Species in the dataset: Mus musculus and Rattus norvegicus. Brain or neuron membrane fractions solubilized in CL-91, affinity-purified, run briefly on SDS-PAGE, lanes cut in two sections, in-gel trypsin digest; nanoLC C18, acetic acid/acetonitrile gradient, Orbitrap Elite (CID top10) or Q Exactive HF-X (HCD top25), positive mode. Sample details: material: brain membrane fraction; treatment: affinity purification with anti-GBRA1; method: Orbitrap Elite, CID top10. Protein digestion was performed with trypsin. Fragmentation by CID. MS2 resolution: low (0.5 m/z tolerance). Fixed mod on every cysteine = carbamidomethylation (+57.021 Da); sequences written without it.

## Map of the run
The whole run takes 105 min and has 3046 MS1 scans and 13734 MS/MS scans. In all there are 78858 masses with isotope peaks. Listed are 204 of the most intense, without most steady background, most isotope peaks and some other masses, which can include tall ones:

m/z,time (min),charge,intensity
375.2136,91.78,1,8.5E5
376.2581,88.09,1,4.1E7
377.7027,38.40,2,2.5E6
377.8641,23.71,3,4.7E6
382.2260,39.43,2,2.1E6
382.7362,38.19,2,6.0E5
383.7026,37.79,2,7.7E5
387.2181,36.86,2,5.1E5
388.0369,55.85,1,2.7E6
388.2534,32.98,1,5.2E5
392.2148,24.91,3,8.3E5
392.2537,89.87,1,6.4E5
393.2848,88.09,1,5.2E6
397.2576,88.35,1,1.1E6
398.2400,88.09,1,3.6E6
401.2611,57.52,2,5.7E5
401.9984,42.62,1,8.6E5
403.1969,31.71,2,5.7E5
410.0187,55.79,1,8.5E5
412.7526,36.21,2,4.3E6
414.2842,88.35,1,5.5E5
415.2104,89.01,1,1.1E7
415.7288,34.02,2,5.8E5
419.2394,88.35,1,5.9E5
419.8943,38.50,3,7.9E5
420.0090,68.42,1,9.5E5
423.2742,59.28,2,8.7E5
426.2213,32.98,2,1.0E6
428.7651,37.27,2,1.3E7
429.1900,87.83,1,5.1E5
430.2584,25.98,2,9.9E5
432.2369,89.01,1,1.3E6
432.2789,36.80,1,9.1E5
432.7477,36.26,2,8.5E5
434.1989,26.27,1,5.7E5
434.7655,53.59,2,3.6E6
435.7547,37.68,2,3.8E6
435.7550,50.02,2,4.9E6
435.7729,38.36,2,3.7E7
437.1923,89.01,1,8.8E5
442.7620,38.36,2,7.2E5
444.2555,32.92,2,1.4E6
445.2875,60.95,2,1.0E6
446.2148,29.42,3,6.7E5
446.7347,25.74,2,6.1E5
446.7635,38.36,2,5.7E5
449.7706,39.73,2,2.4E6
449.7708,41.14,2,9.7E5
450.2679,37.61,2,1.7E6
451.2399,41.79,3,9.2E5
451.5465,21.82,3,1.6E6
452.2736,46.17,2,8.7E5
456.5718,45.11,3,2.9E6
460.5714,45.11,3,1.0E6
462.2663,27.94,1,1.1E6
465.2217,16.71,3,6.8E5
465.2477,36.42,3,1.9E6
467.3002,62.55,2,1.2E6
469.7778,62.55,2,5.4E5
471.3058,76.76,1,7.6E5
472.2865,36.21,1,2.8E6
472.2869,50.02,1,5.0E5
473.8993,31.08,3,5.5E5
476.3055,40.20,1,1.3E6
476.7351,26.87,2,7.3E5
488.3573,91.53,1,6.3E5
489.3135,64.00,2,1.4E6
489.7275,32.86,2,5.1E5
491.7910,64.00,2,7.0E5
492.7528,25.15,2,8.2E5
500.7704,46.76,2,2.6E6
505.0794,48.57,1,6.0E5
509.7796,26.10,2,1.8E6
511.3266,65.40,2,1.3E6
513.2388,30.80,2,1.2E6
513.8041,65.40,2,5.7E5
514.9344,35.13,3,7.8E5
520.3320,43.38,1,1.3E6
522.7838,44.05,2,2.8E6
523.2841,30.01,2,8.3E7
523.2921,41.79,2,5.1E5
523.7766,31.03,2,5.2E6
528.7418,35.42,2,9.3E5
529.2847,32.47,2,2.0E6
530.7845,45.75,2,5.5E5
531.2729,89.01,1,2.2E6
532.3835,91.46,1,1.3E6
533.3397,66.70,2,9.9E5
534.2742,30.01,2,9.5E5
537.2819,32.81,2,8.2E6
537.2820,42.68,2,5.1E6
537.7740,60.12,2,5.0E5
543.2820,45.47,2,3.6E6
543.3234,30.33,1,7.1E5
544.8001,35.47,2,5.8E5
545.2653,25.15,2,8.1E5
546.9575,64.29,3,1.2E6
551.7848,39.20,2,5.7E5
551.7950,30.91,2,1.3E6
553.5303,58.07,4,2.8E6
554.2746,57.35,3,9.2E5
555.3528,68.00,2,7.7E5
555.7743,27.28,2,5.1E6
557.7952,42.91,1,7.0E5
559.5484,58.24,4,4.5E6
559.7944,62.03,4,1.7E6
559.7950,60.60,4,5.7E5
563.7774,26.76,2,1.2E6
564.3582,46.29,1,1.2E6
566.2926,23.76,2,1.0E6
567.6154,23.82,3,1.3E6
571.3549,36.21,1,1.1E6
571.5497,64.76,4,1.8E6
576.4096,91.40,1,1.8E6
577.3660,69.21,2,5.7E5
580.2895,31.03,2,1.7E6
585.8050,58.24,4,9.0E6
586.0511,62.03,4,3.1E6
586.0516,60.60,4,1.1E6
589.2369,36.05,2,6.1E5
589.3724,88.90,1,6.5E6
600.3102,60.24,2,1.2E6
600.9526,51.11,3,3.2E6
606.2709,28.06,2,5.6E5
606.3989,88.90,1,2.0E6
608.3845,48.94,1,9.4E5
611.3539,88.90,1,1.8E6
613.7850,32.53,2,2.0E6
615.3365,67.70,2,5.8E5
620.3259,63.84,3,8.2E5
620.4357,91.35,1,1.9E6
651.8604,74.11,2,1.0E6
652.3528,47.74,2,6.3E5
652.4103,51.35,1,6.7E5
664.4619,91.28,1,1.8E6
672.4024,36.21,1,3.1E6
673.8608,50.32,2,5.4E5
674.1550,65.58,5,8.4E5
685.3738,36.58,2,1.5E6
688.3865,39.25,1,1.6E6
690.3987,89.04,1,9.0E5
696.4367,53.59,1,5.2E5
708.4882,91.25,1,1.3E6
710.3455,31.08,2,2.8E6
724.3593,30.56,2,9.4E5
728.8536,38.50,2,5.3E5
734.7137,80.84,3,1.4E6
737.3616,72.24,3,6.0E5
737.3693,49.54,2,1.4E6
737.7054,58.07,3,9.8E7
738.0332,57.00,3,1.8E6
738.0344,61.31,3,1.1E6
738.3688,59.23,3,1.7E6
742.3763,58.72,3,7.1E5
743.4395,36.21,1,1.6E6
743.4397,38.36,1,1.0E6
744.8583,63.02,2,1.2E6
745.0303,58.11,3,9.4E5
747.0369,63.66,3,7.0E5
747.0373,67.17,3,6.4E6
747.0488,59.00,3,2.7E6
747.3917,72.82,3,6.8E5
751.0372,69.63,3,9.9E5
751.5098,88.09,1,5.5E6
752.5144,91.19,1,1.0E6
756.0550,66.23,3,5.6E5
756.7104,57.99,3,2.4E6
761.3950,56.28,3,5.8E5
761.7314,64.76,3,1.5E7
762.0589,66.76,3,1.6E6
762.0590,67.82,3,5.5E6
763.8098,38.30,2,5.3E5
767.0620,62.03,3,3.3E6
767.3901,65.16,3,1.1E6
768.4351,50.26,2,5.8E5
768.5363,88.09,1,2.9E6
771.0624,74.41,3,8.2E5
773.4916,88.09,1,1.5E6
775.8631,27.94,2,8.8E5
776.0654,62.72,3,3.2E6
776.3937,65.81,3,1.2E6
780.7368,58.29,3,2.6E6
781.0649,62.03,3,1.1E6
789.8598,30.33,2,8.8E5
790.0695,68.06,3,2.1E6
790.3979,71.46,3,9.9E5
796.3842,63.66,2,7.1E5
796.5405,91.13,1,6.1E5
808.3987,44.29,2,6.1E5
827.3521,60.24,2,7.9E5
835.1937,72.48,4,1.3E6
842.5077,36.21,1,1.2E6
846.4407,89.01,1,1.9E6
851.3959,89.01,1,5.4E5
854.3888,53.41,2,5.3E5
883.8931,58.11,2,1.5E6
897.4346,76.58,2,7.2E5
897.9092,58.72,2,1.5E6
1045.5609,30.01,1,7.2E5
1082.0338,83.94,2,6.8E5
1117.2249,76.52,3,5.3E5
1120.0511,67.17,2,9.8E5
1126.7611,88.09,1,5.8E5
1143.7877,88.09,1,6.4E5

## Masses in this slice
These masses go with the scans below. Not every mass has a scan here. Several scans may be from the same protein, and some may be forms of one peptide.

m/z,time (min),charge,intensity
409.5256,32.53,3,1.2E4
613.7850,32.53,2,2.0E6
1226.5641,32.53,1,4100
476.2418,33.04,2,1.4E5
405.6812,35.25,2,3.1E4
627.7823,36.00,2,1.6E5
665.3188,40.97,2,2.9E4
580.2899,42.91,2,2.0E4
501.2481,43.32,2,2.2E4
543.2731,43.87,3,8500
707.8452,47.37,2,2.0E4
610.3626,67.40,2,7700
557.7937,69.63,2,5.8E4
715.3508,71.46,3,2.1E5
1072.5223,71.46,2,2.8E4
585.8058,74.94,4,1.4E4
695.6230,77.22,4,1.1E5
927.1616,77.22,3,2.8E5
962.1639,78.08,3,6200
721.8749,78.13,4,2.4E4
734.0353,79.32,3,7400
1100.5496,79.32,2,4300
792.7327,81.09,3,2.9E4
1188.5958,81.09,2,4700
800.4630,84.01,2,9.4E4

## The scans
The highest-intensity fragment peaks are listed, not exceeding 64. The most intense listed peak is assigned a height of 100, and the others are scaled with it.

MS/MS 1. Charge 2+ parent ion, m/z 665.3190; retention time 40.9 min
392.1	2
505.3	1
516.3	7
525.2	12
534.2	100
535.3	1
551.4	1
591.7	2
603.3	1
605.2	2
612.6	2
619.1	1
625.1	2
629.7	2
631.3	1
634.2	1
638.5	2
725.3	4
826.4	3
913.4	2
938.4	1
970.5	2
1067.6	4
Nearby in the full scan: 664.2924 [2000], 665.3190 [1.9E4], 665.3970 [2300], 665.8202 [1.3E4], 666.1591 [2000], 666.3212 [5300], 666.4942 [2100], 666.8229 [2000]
Explained peaks: 392.1 = y4, 505.3 = y5 +I, 725.3 = y7 +GY, 826.4 = y8 +T, 913.4 = y9 +S, 970.5 = y10 +G, 1067.6 = y11 +P, 534.2 = y11^2, 605.2 = b6, 938.4 = b9 +GYI, 525.2 = y11-18^2
Proposed peptide: FDPGSTGYISTGK [almost certain, 99%]

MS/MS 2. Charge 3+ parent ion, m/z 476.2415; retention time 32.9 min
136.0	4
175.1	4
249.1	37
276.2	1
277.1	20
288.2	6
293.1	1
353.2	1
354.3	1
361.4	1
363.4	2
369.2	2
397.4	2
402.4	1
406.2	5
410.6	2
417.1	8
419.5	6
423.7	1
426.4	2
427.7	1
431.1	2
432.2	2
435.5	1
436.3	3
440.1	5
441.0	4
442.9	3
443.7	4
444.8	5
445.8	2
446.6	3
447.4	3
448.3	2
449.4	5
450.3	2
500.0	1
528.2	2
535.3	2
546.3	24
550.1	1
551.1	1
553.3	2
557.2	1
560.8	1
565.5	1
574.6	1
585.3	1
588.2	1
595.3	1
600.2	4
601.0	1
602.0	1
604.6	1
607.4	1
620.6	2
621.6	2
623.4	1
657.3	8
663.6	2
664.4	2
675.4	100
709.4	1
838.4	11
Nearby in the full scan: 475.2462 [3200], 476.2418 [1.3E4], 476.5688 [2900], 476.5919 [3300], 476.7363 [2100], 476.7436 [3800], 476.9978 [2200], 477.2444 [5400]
Explained peaks: none
Proposed peptide: no peptide assigned

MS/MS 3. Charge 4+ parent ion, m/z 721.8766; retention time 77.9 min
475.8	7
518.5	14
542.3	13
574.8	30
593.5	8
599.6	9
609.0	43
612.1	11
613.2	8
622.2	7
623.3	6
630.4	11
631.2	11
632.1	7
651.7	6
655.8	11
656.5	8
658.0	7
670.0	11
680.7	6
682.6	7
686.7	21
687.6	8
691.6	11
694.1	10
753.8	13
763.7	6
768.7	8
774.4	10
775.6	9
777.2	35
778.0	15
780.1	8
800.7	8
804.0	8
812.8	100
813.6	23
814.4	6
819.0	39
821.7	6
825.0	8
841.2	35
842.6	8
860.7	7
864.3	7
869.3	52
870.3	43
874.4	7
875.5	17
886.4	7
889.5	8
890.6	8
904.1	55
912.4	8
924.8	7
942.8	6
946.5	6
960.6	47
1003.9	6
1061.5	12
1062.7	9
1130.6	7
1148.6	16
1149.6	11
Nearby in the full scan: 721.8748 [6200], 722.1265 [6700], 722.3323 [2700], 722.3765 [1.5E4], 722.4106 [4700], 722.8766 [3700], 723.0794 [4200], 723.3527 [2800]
Explained peaks: 774.4 = y6, 889.5 = y7 +D, 946.5 = y8 +G, 1061.5 = y9 +N[Deamidated], 1148.6 = y10 +S, 574.8 = y10^2, 599.6 = b10^2, 777.2 = b13^2 +LIE, 518.5 = b13^3, 812.8 = b14^2 +A, 542.3 = b14^3, 869.3 = b15^2 +I, 609.0 = b16^3 +S, 753.8 = b20^3, 1062.7 = y9 iso1, 1149.6 = y10 iso1
Proposed peptide: KQEIIKVTEQLIEAISN[Deamidated]GDFESYTK [highly likely, 95%]

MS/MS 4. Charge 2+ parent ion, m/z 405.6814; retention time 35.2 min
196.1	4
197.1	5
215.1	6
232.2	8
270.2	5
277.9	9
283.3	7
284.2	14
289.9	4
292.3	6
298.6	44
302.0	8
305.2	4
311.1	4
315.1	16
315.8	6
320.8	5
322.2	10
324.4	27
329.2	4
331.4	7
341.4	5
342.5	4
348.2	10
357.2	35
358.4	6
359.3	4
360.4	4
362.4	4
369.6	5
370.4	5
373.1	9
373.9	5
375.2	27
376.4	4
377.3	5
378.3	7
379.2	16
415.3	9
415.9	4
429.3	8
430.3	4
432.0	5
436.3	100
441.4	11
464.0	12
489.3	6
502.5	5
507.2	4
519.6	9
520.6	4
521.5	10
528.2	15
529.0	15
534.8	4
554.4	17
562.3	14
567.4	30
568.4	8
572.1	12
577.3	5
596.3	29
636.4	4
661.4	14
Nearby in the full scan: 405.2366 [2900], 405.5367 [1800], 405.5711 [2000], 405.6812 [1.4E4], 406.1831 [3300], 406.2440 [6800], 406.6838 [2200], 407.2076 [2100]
Explained peaks: 322.2 = y2 +FR, 379.2 = y3 +G, 436.3 = y4 +G, 596.3 = y5 +C, 298.6 = y5^2, 348.2 = y6^2 +V, 215.1 = b2 +[Formyl]-SV, 375.2 = b3 +C, 489.3 = b5 +GG, 636.4 = b6 +F, 305.2 = y2-17, 197.1 = b2-18, 357.2 = b3-18, 358.4 = b3-18 iso1
Proposed peptide: [Formyl]-SVCGGFR [more likely than not, 75%]; else S[Formyl]VCGGFR [less likely, 15%]
The fragments leave the site open.

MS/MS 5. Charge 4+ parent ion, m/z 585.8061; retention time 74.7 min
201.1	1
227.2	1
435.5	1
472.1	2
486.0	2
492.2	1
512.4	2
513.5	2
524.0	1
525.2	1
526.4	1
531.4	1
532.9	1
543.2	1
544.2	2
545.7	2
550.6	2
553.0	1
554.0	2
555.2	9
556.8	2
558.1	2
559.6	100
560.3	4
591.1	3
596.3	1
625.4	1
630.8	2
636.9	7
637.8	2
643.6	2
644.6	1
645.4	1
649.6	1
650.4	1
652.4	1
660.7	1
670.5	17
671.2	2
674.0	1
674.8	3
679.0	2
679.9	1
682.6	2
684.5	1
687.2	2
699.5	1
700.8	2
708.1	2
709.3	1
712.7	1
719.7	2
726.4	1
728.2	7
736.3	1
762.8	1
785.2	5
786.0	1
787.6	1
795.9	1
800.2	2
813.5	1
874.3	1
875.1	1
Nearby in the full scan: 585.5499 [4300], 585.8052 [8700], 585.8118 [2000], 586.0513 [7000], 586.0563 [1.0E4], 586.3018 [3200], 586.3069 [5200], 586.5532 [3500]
Explained peaks: none
Proposed peptide: unassigned

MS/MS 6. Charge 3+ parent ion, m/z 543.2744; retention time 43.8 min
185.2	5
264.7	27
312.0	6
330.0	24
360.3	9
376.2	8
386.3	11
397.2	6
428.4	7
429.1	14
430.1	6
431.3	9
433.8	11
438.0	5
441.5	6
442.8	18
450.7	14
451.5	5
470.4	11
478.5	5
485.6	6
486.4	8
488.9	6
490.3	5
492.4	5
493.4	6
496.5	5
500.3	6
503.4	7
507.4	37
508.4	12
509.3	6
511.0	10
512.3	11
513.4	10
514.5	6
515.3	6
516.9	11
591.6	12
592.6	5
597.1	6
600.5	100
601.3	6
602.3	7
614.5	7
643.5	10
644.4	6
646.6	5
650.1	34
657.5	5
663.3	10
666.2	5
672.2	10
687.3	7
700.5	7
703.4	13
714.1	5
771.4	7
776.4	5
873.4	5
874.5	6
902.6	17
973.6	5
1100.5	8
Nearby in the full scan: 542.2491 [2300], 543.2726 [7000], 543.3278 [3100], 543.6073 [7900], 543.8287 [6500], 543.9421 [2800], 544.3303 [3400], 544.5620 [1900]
Explained peaks: 360.3 = y3 +KGR, 431.3 = y4 +A, 264.7 = y5^2 +P, 643.5 = y6 +D, 771.4 = y7 +K, 386.3 = y7^2, 450.7 = y8^2 +E, 507.4 = y9^2 +I, 600.5 = y10^2 +W, 650.1 = y11^2 +V, 433.8 = y11^3, 330.0 = b3 +[Formyl]-GDE, 429.1 = b4 +V, 493.4 = b8^2, 1100.5 = b9 +D, 591.6 = y10-18^2, 312.0 = b3-18
Proposed peptide: [Formyl]-GDEVWIEKDPAKGR [more likely than not, 80%]

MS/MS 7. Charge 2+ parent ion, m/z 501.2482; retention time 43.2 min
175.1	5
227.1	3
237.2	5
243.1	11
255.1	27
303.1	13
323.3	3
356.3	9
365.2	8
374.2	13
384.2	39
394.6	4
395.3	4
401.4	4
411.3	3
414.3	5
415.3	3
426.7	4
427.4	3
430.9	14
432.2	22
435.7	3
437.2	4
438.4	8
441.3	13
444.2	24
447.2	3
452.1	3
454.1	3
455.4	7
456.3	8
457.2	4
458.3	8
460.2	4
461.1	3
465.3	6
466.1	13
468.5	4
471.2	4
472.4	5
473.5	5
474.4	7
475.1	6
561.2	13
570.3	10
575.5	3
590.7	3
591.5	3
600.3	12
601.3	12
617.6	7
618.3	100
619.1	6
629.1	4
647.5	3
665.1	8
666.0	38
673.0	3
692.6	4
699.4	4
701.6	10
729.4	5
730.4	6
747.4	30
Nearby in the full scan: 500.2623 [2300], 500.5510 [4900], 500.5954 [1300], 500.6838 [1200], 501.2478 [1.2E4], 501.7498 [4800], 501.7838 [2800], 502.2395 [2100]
Explained peaks: 175.1 = y1 +R, 303.1 = y2 +Q, 432.2 = y3 +E, 561.2 = y4 +E, 618.3 = y5 +G, 747.4 = y6 +E, 374.2 = y6^2, 430.9 = y7^2 +L, 255.1 = b2 +[Formyl]-LL, 384.2 = b3 +E, 441.3 = b4 +G, 570.3 = b5 +E, 699.4 = b6 +E, 600.3 = y5-18, 601.3 = y5-17, 729.4 = y6-18, 365.2 = y6-18^2, 237.2 = b2-18, 227.1 = a2, 356.3 = a3
Proposed peptide: [Formyl]-LLEGEEQR [highly likely, 90%]

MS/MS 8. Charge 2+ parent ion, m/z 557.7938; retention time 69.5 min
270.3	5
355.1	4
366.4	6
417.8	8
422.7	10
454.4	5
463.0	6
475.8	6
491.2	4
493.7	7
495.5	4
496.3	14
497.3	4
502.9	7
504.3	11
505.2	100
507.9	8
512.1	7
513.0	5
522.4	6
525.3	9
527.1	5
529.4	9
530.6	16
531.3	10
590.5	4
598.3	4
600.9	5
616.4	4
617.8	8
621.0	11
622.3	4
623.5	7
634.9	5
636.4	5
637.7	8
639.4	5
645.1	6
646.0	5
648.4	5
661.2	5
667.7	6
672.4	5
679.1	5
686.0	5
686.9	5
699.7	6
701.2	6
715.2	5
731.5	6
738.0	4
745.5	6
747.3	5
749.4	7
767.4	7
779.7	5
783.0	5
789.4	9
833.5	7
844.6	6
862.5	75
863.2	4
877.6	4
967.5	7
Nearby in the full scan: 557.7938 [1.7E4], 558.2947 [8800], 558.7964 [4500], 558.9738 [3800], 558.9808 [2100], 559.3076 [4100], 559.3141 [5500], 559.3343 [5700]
Explained peaks: none
Proposed peptide: no confident match

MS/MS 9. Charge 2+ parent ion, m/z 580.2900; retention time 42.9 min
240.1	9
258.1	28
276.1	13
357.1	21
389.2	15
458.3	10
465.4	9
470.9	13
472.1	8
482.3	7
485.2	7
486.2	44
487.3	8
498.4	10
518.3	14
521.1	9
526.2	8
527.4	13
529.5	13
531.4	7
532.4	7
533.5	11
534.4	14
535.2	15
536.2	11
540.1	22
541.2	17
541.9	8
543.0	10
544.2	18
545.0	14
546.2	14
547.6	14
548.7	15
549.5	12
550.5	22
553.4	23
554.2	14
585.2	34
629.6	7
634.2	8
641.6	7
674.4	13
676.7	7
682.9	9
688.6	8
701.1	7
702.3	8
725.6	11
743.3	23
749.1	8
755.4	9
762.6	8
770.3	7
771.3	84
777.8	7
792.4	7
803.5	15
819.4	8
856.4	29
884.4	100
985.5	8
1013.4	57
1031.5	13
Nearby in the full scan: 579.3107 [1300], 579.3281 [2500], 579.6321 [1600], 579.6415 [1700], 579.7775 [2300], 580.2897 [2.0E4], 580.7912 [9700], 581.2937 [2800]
Explained peaks: 276.1 = y2 +EK, 389.2 = y3 +I, 674.4 = y5 +VW, 803.5 = y6 +E, 357.1 = b3 +[Formyl]-RGD, 486.2 = b4 +E, 585.2 = b5 +V, 771.3 = b6 +W, 884.4 = b7 +I, 1013.4 = b8 +E, 258.1 = y2-18, 743.3 = a6, 487.3 = b4 iso1
Proposed peptide: [Formyl]-RGDEVWIEK [more likely than not, 70%]

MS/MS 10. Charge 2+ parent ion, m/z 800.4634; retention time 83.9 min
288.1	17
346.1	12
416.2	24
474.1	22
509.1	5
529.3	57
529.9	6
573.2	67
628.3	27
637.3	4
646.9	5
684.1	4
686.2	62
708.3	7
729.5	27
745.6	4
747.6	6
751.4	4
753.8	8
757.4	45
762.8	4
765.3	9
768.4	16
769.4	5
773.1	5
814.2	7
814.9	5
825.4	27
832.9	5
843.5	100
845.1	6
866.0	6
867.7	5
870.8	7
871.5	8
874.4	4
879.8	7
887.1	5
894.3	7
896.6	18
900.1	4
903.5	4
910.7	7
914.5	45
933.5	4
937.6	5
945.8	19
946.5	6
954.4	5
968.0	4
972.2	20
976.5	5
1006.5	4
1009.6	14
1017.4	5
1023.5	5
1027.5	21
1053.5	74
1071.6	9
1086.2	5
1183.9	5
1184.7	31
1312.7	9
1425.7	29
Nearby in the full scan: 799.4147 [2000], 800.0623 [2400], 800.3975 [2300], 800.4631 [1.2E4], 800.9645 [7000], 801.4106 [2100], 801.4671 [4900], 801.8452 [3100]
Explained peaks: 288.1 = y2 +LR, 416.2 = y3 +Q, 529.3 = y4 +L, 628.3 = y5 +V, 729.5 = y6 +T, 843.5 = y8 +GG, 914.5 = y9 +A, 1027.5 = y10 +L, 346.1 = b3 +[Formyl]-GLF, 474.1 = b4 +Q, 573.2 = b5 +V, 686.2 = b6 +L, 757.4 = b7 +A, 814.2 = b8 +G, 871.5 = b9 +G, 1071.6 = b11 +TV, 1184.7 = b12 +L, 1312.7 = b13 +Q, 1425.7 = b14 +L, 768.4 = y7-18, 825.4 = y8-18, 1009.6 = y10-18, 954.4 = b10-18, 1053.5 = b11-18
Proposed peptide: [Formyl]-GLFQVLAGGTVLQLR [highly likely, 90%]

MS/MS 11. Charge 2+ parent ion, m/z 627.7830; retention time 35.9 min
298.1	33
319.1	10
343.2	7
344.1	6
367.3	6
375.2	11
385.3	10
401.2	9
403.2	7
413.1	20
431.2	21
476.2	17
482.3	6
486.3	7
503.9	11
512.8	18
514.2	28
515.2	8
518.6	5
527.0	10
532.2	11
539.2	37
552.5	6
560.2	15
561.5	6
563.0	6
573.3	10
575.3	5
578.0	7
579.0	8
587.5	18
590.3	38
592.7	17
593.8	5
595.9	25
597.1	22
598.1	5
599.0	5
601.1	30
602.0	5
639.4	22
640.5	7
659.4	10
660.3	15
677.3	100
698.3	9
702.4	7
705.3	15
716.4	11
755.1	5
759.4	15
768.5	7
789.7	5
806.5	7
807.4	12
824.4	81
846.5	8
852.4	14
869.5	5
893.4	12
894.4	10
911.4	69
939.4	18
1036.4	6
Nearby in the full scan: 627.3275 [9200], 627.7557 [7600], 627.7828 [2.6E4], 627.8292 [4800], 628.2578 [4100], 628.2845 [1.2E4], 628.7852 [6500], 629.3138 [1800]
Explained peaks: 375.2 = y3 +NNK, 476.2 = y4 +T, 590.3 = y5 +N, 677.3 = y6 +S, 824.4 = y7 +F, 911.4 = y8 +S, 512.8 = y9^2 +L, 344.1 = b3 +[Formyl]-DSL, 431.2 = b4 +S, 573.3 = y5-17, 660.3 = y6-17, 806.5 = y7-18, 413.1 = b4-18, 560.2 = b5-18, 403.2 = a4
Proposed peptide: [Formyl]-DSLSFSNTNNK [more likely than not, 70%]; else DS[Formyl]LSFSNTNNK [less likely, 15%]
The fragments leave the site open.

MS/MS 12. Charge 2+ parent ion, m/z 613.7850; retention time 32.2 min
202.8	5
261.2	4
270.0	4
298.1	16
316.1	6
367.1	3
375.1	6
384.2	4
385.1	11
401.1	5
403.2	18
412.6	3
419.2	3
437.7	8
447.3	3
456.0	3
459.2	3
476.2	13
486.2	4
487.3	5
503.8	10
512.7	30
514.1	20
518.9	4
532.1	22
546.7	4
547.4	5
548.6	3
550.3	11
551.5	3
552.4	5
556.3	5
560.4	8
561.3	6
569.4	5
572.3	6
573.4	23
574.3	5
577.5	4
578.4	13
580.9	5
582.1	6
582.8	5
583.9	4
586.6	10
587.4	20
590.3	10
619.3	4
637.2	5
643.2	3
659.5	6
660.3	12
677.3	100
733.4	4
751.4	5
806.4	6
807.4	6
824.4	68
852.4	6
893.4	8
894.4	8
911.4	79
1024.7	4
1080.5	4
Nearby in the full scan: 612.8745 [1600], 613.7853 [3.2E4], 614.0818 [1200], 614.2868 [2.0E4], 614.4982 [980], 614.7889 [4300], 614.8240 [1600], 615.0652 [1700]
Explained peaks: 261.2 = y2 +NK, 476.2 = y4 +TN, 590.3 = y5 +N, 677.3 = y6 +S, 824.4 = y7 +F, 911.4 = y8 +S, 512.7 = y9^2 +L, 556.3 = y10^2 +S, 316.1 = b3 +DSL, 403.2 = b4 +S, 550.3 = b5 +F, 637.2 = b6 +S, 751.4 = b7 +N, 852.4 = b8 +T, 1080.5 = b10 +NN, 459.2 = y4-17, 572.3 = y5-18, 660.3 = y6-17, 806.4 = y7-18, 807.4 = y7-17, 893.4 = y8-18, 894.4 = y8-17, 503.8 = y9-18^2, 298.1 = b3-18, 385.1 = b4-18, 532.1 = b5-18, 619.3 = b6-18, 551.5 = b5 iso1
Proposed peptide: DSLSFSNTNNK [almost certain, 99%]

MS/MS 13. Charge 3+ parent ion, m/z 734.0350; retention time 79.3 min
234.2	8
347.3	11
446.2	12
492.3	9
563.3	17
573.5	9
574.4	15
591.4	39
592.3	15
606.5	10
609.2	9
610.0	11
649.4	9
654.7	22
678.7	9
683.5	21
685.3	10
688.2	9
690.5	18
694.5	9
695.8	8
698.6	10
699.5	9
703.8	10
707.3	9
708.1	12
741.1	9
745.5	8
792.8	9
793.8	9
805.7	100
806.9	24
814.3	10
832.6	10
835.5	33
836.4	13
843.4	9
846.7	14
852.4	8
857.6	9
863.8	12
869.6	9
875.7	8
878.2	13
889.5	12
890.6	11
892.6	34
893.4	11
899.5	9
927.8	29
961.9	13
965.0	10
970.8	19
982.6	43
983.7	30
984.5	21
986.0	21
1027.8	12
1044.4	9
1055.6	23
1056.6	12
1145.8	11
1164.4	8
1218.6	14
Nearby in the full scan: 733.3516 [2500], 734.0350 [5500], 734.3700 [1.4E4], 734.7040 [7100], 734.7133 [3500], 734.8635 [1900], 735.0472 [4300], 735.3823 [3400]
Explained peaks: 234.2 = y2 +SK, 347.3 = y3 +I, 446.2 = y4 +V, 574.4 = y5 +Q, 835.5 = y7 +NF, 982.6 = y8 +F, 573.5 = y9^2 +Y, 805.7 = y13^2, 970.8 = y16^2 +CAV, 492.3 = b4, 591.4 = b5 +V, 745.5 = b7 +PG, 892.6 = b8 +F, 1055.6 = b9 +Y, 1218.6 = b10 +Y, 610.0 = b10^2, 683.5 = b11^2 +F, 878.2 = b14^2 +NFQ, 927.8 = b15^2 +V, 1027.8 = b17^2 +IS, 563.3 = a5, 592.3 = b5 iso1, 836.4 = y7 iso1, 893.4 = b8 iso1, 983.7 = y8 iso1, 1056.6 = b9 iso1
Proposed peptide: FICAVPGFYYFNFQVISK [almost certain, 99%]

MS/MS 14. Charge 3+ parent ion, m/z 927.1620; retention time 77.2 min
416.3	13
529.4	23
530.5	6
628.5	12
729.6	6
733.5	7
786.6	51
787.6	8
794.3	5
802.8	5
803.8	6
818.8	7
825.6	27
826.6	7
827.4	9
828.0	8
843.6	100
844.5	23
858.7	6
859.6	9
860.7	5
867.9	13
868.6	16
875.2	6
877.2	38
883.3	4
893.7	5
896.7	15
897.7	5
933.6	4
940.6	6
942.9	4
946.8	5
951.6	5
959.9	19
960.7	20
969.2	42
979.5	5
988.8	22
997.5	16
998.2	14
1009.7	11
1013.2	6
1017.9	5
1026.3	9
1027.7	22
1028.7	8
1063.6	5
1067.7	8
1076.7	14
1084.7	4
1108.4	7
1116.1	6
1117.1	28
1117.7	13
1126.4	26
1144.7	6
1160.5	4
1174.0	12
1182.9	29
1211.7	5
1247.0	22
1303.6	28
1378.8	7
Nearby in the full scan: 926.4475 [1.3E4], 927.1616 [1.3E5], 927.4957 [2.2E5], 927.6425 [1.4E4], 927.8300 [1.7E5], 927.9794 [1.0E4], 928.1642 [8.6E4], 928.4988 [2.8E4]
Relative to scan 10, the neutral mass is about 1179.55 Da heavier. Recurring here: that scan's y3, y4, y5, y6, y8 and y10.
Explained peaks: 416.3 = y3 +QLR, 529.4 = y4 +L, 628.5 = y5 +V, 729.6 = y6 +T, 786.6 = y7 +G, 843.6 = y8 +G, 1027.7 = y10 +LA, 1378.8 = b13, 827.4 = b15^2 +FQ, 877.2 = b16^2 +V, 933.6 = b17^2 +L, 969.2 = b18^2 +A, 997.5 = b19^2 +G, 1026.3 = b20^2 +G, 1076.7 = b21^2 +T, 1126.4 = b22^2 +V, 1182.9 = b23^2 +L, 1247.0 = b24^2 +Q, 1303.6 = b25^2 +L, 825.6 = y8-18, 896.7 = y9-18, 1009.7 = y10-18, 959.9 = b18-18^2, 988.8 = b19-18^2, 1067.7 = b21-18^2, 1117.1 = b22-18^2, 530.5 = y4 iso1, 787.6 = y7 iso1, 844.5 = y8 iso1, 897.7 = y9-18 iso1, 1028.7 = y10 iso1
Proposed peptide: DSLSFSNTNNKGLFQVLAGGTVLQLR [almost certain, 99%]

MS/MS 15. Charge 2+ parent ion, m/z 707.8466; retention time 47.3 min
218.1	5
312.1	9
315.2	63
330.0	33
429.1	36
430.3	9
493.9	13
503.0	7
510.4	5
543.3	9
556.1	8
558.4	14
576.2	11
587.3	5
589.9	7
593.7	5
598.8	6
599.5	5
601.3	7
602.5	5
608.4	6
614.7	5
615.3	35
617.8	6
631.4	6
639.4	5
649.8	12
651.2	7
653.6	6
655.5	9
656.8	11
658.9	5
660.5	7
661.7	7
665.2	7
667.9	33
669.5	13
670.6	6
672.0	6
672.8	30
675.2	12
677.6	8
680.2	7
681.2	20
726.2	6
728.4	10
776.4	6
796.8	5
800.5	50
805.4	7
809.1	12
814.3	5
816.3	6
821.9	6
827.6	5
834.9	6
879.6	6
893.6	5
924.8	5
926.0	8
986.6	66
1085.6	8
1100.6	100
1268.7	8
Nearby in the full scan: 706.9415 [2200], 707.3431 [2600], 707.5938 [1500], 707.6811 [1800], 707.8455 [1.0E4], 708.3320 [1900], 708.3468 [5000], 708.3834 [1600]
Explained peaks: 218.1 = y2 +AK, 315.2 = y3 +P, 430.3 = y4 +D, 558.4 = y5 +K, 800.5 = y7 +IE, 986.6 = y8 +W, 493.9 = y8^2, 1085.6 = y9 +V, 543.3 = y9^2, 330.0 = b3 +[Formyl]-GDE, 429.1 = b4 +V, 615.3 = b5 +W, 728.4 = b6 +I, 1100.6 = b9 +EKD, 1268.7 = b11 +PA, 312.1 = b3-18, 587.3 = a5
Proposed peptide: [Formyl]-GDEVWIEKDPAK [highly likely, 90%]

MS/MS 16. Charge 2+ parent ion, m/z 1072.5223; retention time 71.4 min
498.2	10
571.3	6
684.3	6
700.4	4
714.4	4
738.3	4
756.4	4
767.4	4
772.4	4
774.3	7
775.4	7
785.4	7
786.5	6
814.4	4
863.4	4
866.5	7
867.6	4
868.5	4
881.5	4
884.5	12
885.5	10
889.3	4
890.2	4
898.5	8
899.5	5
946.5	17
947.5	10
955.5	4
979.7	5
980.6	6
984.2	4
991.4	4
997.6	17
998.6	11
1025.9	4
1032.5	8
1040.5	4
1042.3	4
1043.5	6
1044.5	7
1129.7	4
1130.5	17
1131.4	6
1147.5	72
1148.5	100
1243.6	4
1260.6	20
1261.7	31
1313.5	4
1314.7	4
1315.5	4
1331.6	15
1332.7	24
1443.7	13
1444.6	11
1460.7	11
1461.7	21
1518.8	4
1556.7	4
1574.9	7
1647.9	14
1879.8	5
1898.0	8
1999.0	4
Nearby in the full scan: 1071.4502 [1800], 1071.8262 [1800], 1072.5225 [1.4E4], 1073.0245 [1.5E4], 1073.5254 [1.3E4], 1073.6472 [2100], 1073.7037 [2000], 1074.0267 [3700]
Relative to scan 3, this peptide measures about 740.45 Da lighter. Recurring here: scan 3's y6, y7 and y8.
Explained peaks: 498.2 = y4, 774.3 = y6 +FE, 889.3 = y7 +D, 946.5 = y8 +G, 1147.5 = y10 +SN, 1260.6 = y11 +I, 1331.6 = y12 +A, 1460.7 = y13 +E, 571.3 = b5, 684.3 = b6 +I, 884.5 = b8 +EA, 997.6 = b9 +I, 756.4 = y6-18, 1043.5 = y9-17, 1130.5 = y10-17, 1243.6 = y11-17, 1313.5 = y12-18, 1314.7 = y12-17, 1556.7 = y14-17, 866.5 = b8-18, 979.7 = b9-18, 980.6 = b9-17, 1879.8 = b17-17, 785.4 = a7, 867.6 = b8-18 iso1, 947.5 = y8 iso1, 998.6 = b9 iso1, 1131.4 = y10-17 iso1, 1315.5 = y12-17 iso1
Proposed peptide: VTEQLIEAISNGDFESYTK [almost certain, 99%]

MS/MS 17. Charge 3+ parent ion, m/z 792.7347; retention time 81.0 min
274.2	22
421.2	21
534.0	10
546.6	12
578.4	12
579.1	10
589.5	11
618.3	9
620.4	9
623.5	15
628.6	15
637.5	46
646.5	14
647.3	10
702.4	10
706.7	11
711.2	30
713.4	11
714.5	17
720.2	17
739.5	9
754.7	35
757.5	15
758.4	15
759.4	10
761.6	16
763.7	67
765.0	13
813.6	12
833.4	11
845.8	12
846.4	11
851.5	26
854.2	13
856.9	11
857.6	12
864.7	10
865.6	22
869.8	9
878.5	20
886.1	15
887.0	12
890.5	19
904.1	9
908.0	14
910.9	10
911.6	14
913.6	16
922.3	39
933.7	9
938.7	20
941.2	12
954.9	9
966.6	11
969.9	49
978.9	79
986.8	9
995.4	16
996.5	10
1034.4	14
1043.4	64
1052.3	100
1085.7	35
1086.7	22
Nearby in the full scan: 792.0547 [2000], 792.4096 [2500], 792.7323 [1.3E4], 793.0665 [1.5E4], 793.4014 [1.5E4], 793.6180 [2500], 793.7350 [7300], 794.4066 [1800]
Explained peaks: 274.2 = y3 +PSA, 421.2 = y4 +F, 851.5 = y8, 938.7 = y9 +S, 1085.7 = y10 +F, 618.3 = b5, 646.5 = b12^2, 720.2 = b13^2 +F, 763.7 = b14^2 +S, 865.6 = b16^2 +GF, 922.3 = b17^2 +L, 978.9 = b18^2 +I, 1052.3 = b19^2 +F, 637.5 = b12-18^2, 1043.4 = b19-18^2, 1086.7 = y10 iso1
Proposed peptide: GRIYQGTEADSIFSGFLIFPSA [highly likely, 90%]

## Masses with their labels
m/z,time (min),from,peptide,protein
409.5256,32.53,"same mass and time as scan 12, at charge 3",DSLSFSNTNNK,C1qa
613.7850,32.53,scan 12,DSLSFSNTNNK,C1qa
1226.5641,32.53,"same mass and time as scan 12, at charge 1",DSLSFSNTNNK,C1qa
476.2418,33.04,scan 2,unknown,-
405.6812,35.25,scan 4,[Formyl]-SVCGGFR (site uncertain),-
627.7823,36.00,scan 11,[Formyl]-DSLSFSNTNNK (site uncertain),C1qa
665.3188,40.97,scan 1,FDPGSTGYISTGK,Rhbdl3
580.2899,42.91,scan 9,[Formyl]-RGDEVWIEK (uncertain),"C1qa, if the peptide is right"
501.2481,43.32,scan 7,[Formyl]-LLEGEEQR,-
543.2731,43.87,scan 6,[Formyl]-GDEVWIEKDPAKGR (uncertain),"C1qa, if the peptide is right"
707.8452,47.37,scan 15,[Formyl]-GDEVWIEKDPAK,C1qa
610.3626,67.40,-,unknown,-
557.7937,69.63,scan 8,unknown,-
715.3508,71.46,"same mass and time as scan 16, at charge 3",VTEQLIEAISNGDFESYTK,Camk2a
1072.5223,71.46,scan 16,VTEQLIEAISNGDFESYTK,Camk2a
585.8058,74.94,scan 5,unknown,-
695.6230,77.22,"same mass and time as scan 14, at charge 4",DSLSFSNTNNKGLFQVLAGGTVLQLR,C1qa
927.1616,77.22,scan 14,DSLSFSNTNNKGLFQVLAGGTVLQLR,C1qa
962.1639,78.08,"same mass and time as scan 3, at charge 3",KQEIIKVTEQLIEAISN[Deamidated]GDFESYTK,Camk2a
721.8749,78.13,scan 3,KQEIIKVTEQLIEAISN[Deamidated]GDFESYTK,Camk2a
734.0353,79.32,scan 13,FICAVPGFYYFNFQVISK,C1qa
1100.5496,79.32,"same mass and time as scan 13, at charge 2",FICAVPGFYYFNFQVISK,C1qa
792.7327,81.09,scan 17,GRIYQGTEADSIFSGFLIFPSA,C1qa
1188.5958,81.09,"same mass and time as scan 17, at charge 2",GRIYQGTEADSIFSGFLIFPSA,C1qa
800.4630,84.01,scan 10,[Formyl]-GLFQVLAGGTVLQLR,C1qa

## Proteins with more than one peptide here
- Scans 3 and 16: 2 peptides of Calcium/calmodulin-dependent protein kinase type II subunit alpha (Camk2a, P11798). These scans cover residues 347-371 of its 478 residues.
- Scans 10, 11, 12, 13, 14, 15 and 17: 6 peptides of Complement C1q subcomponent subunit A (C1qa, P98086). These scans cover residues 151-168, 185-210 and 212-245 of its 245 residues. Scans 6 and 9 may belong here too.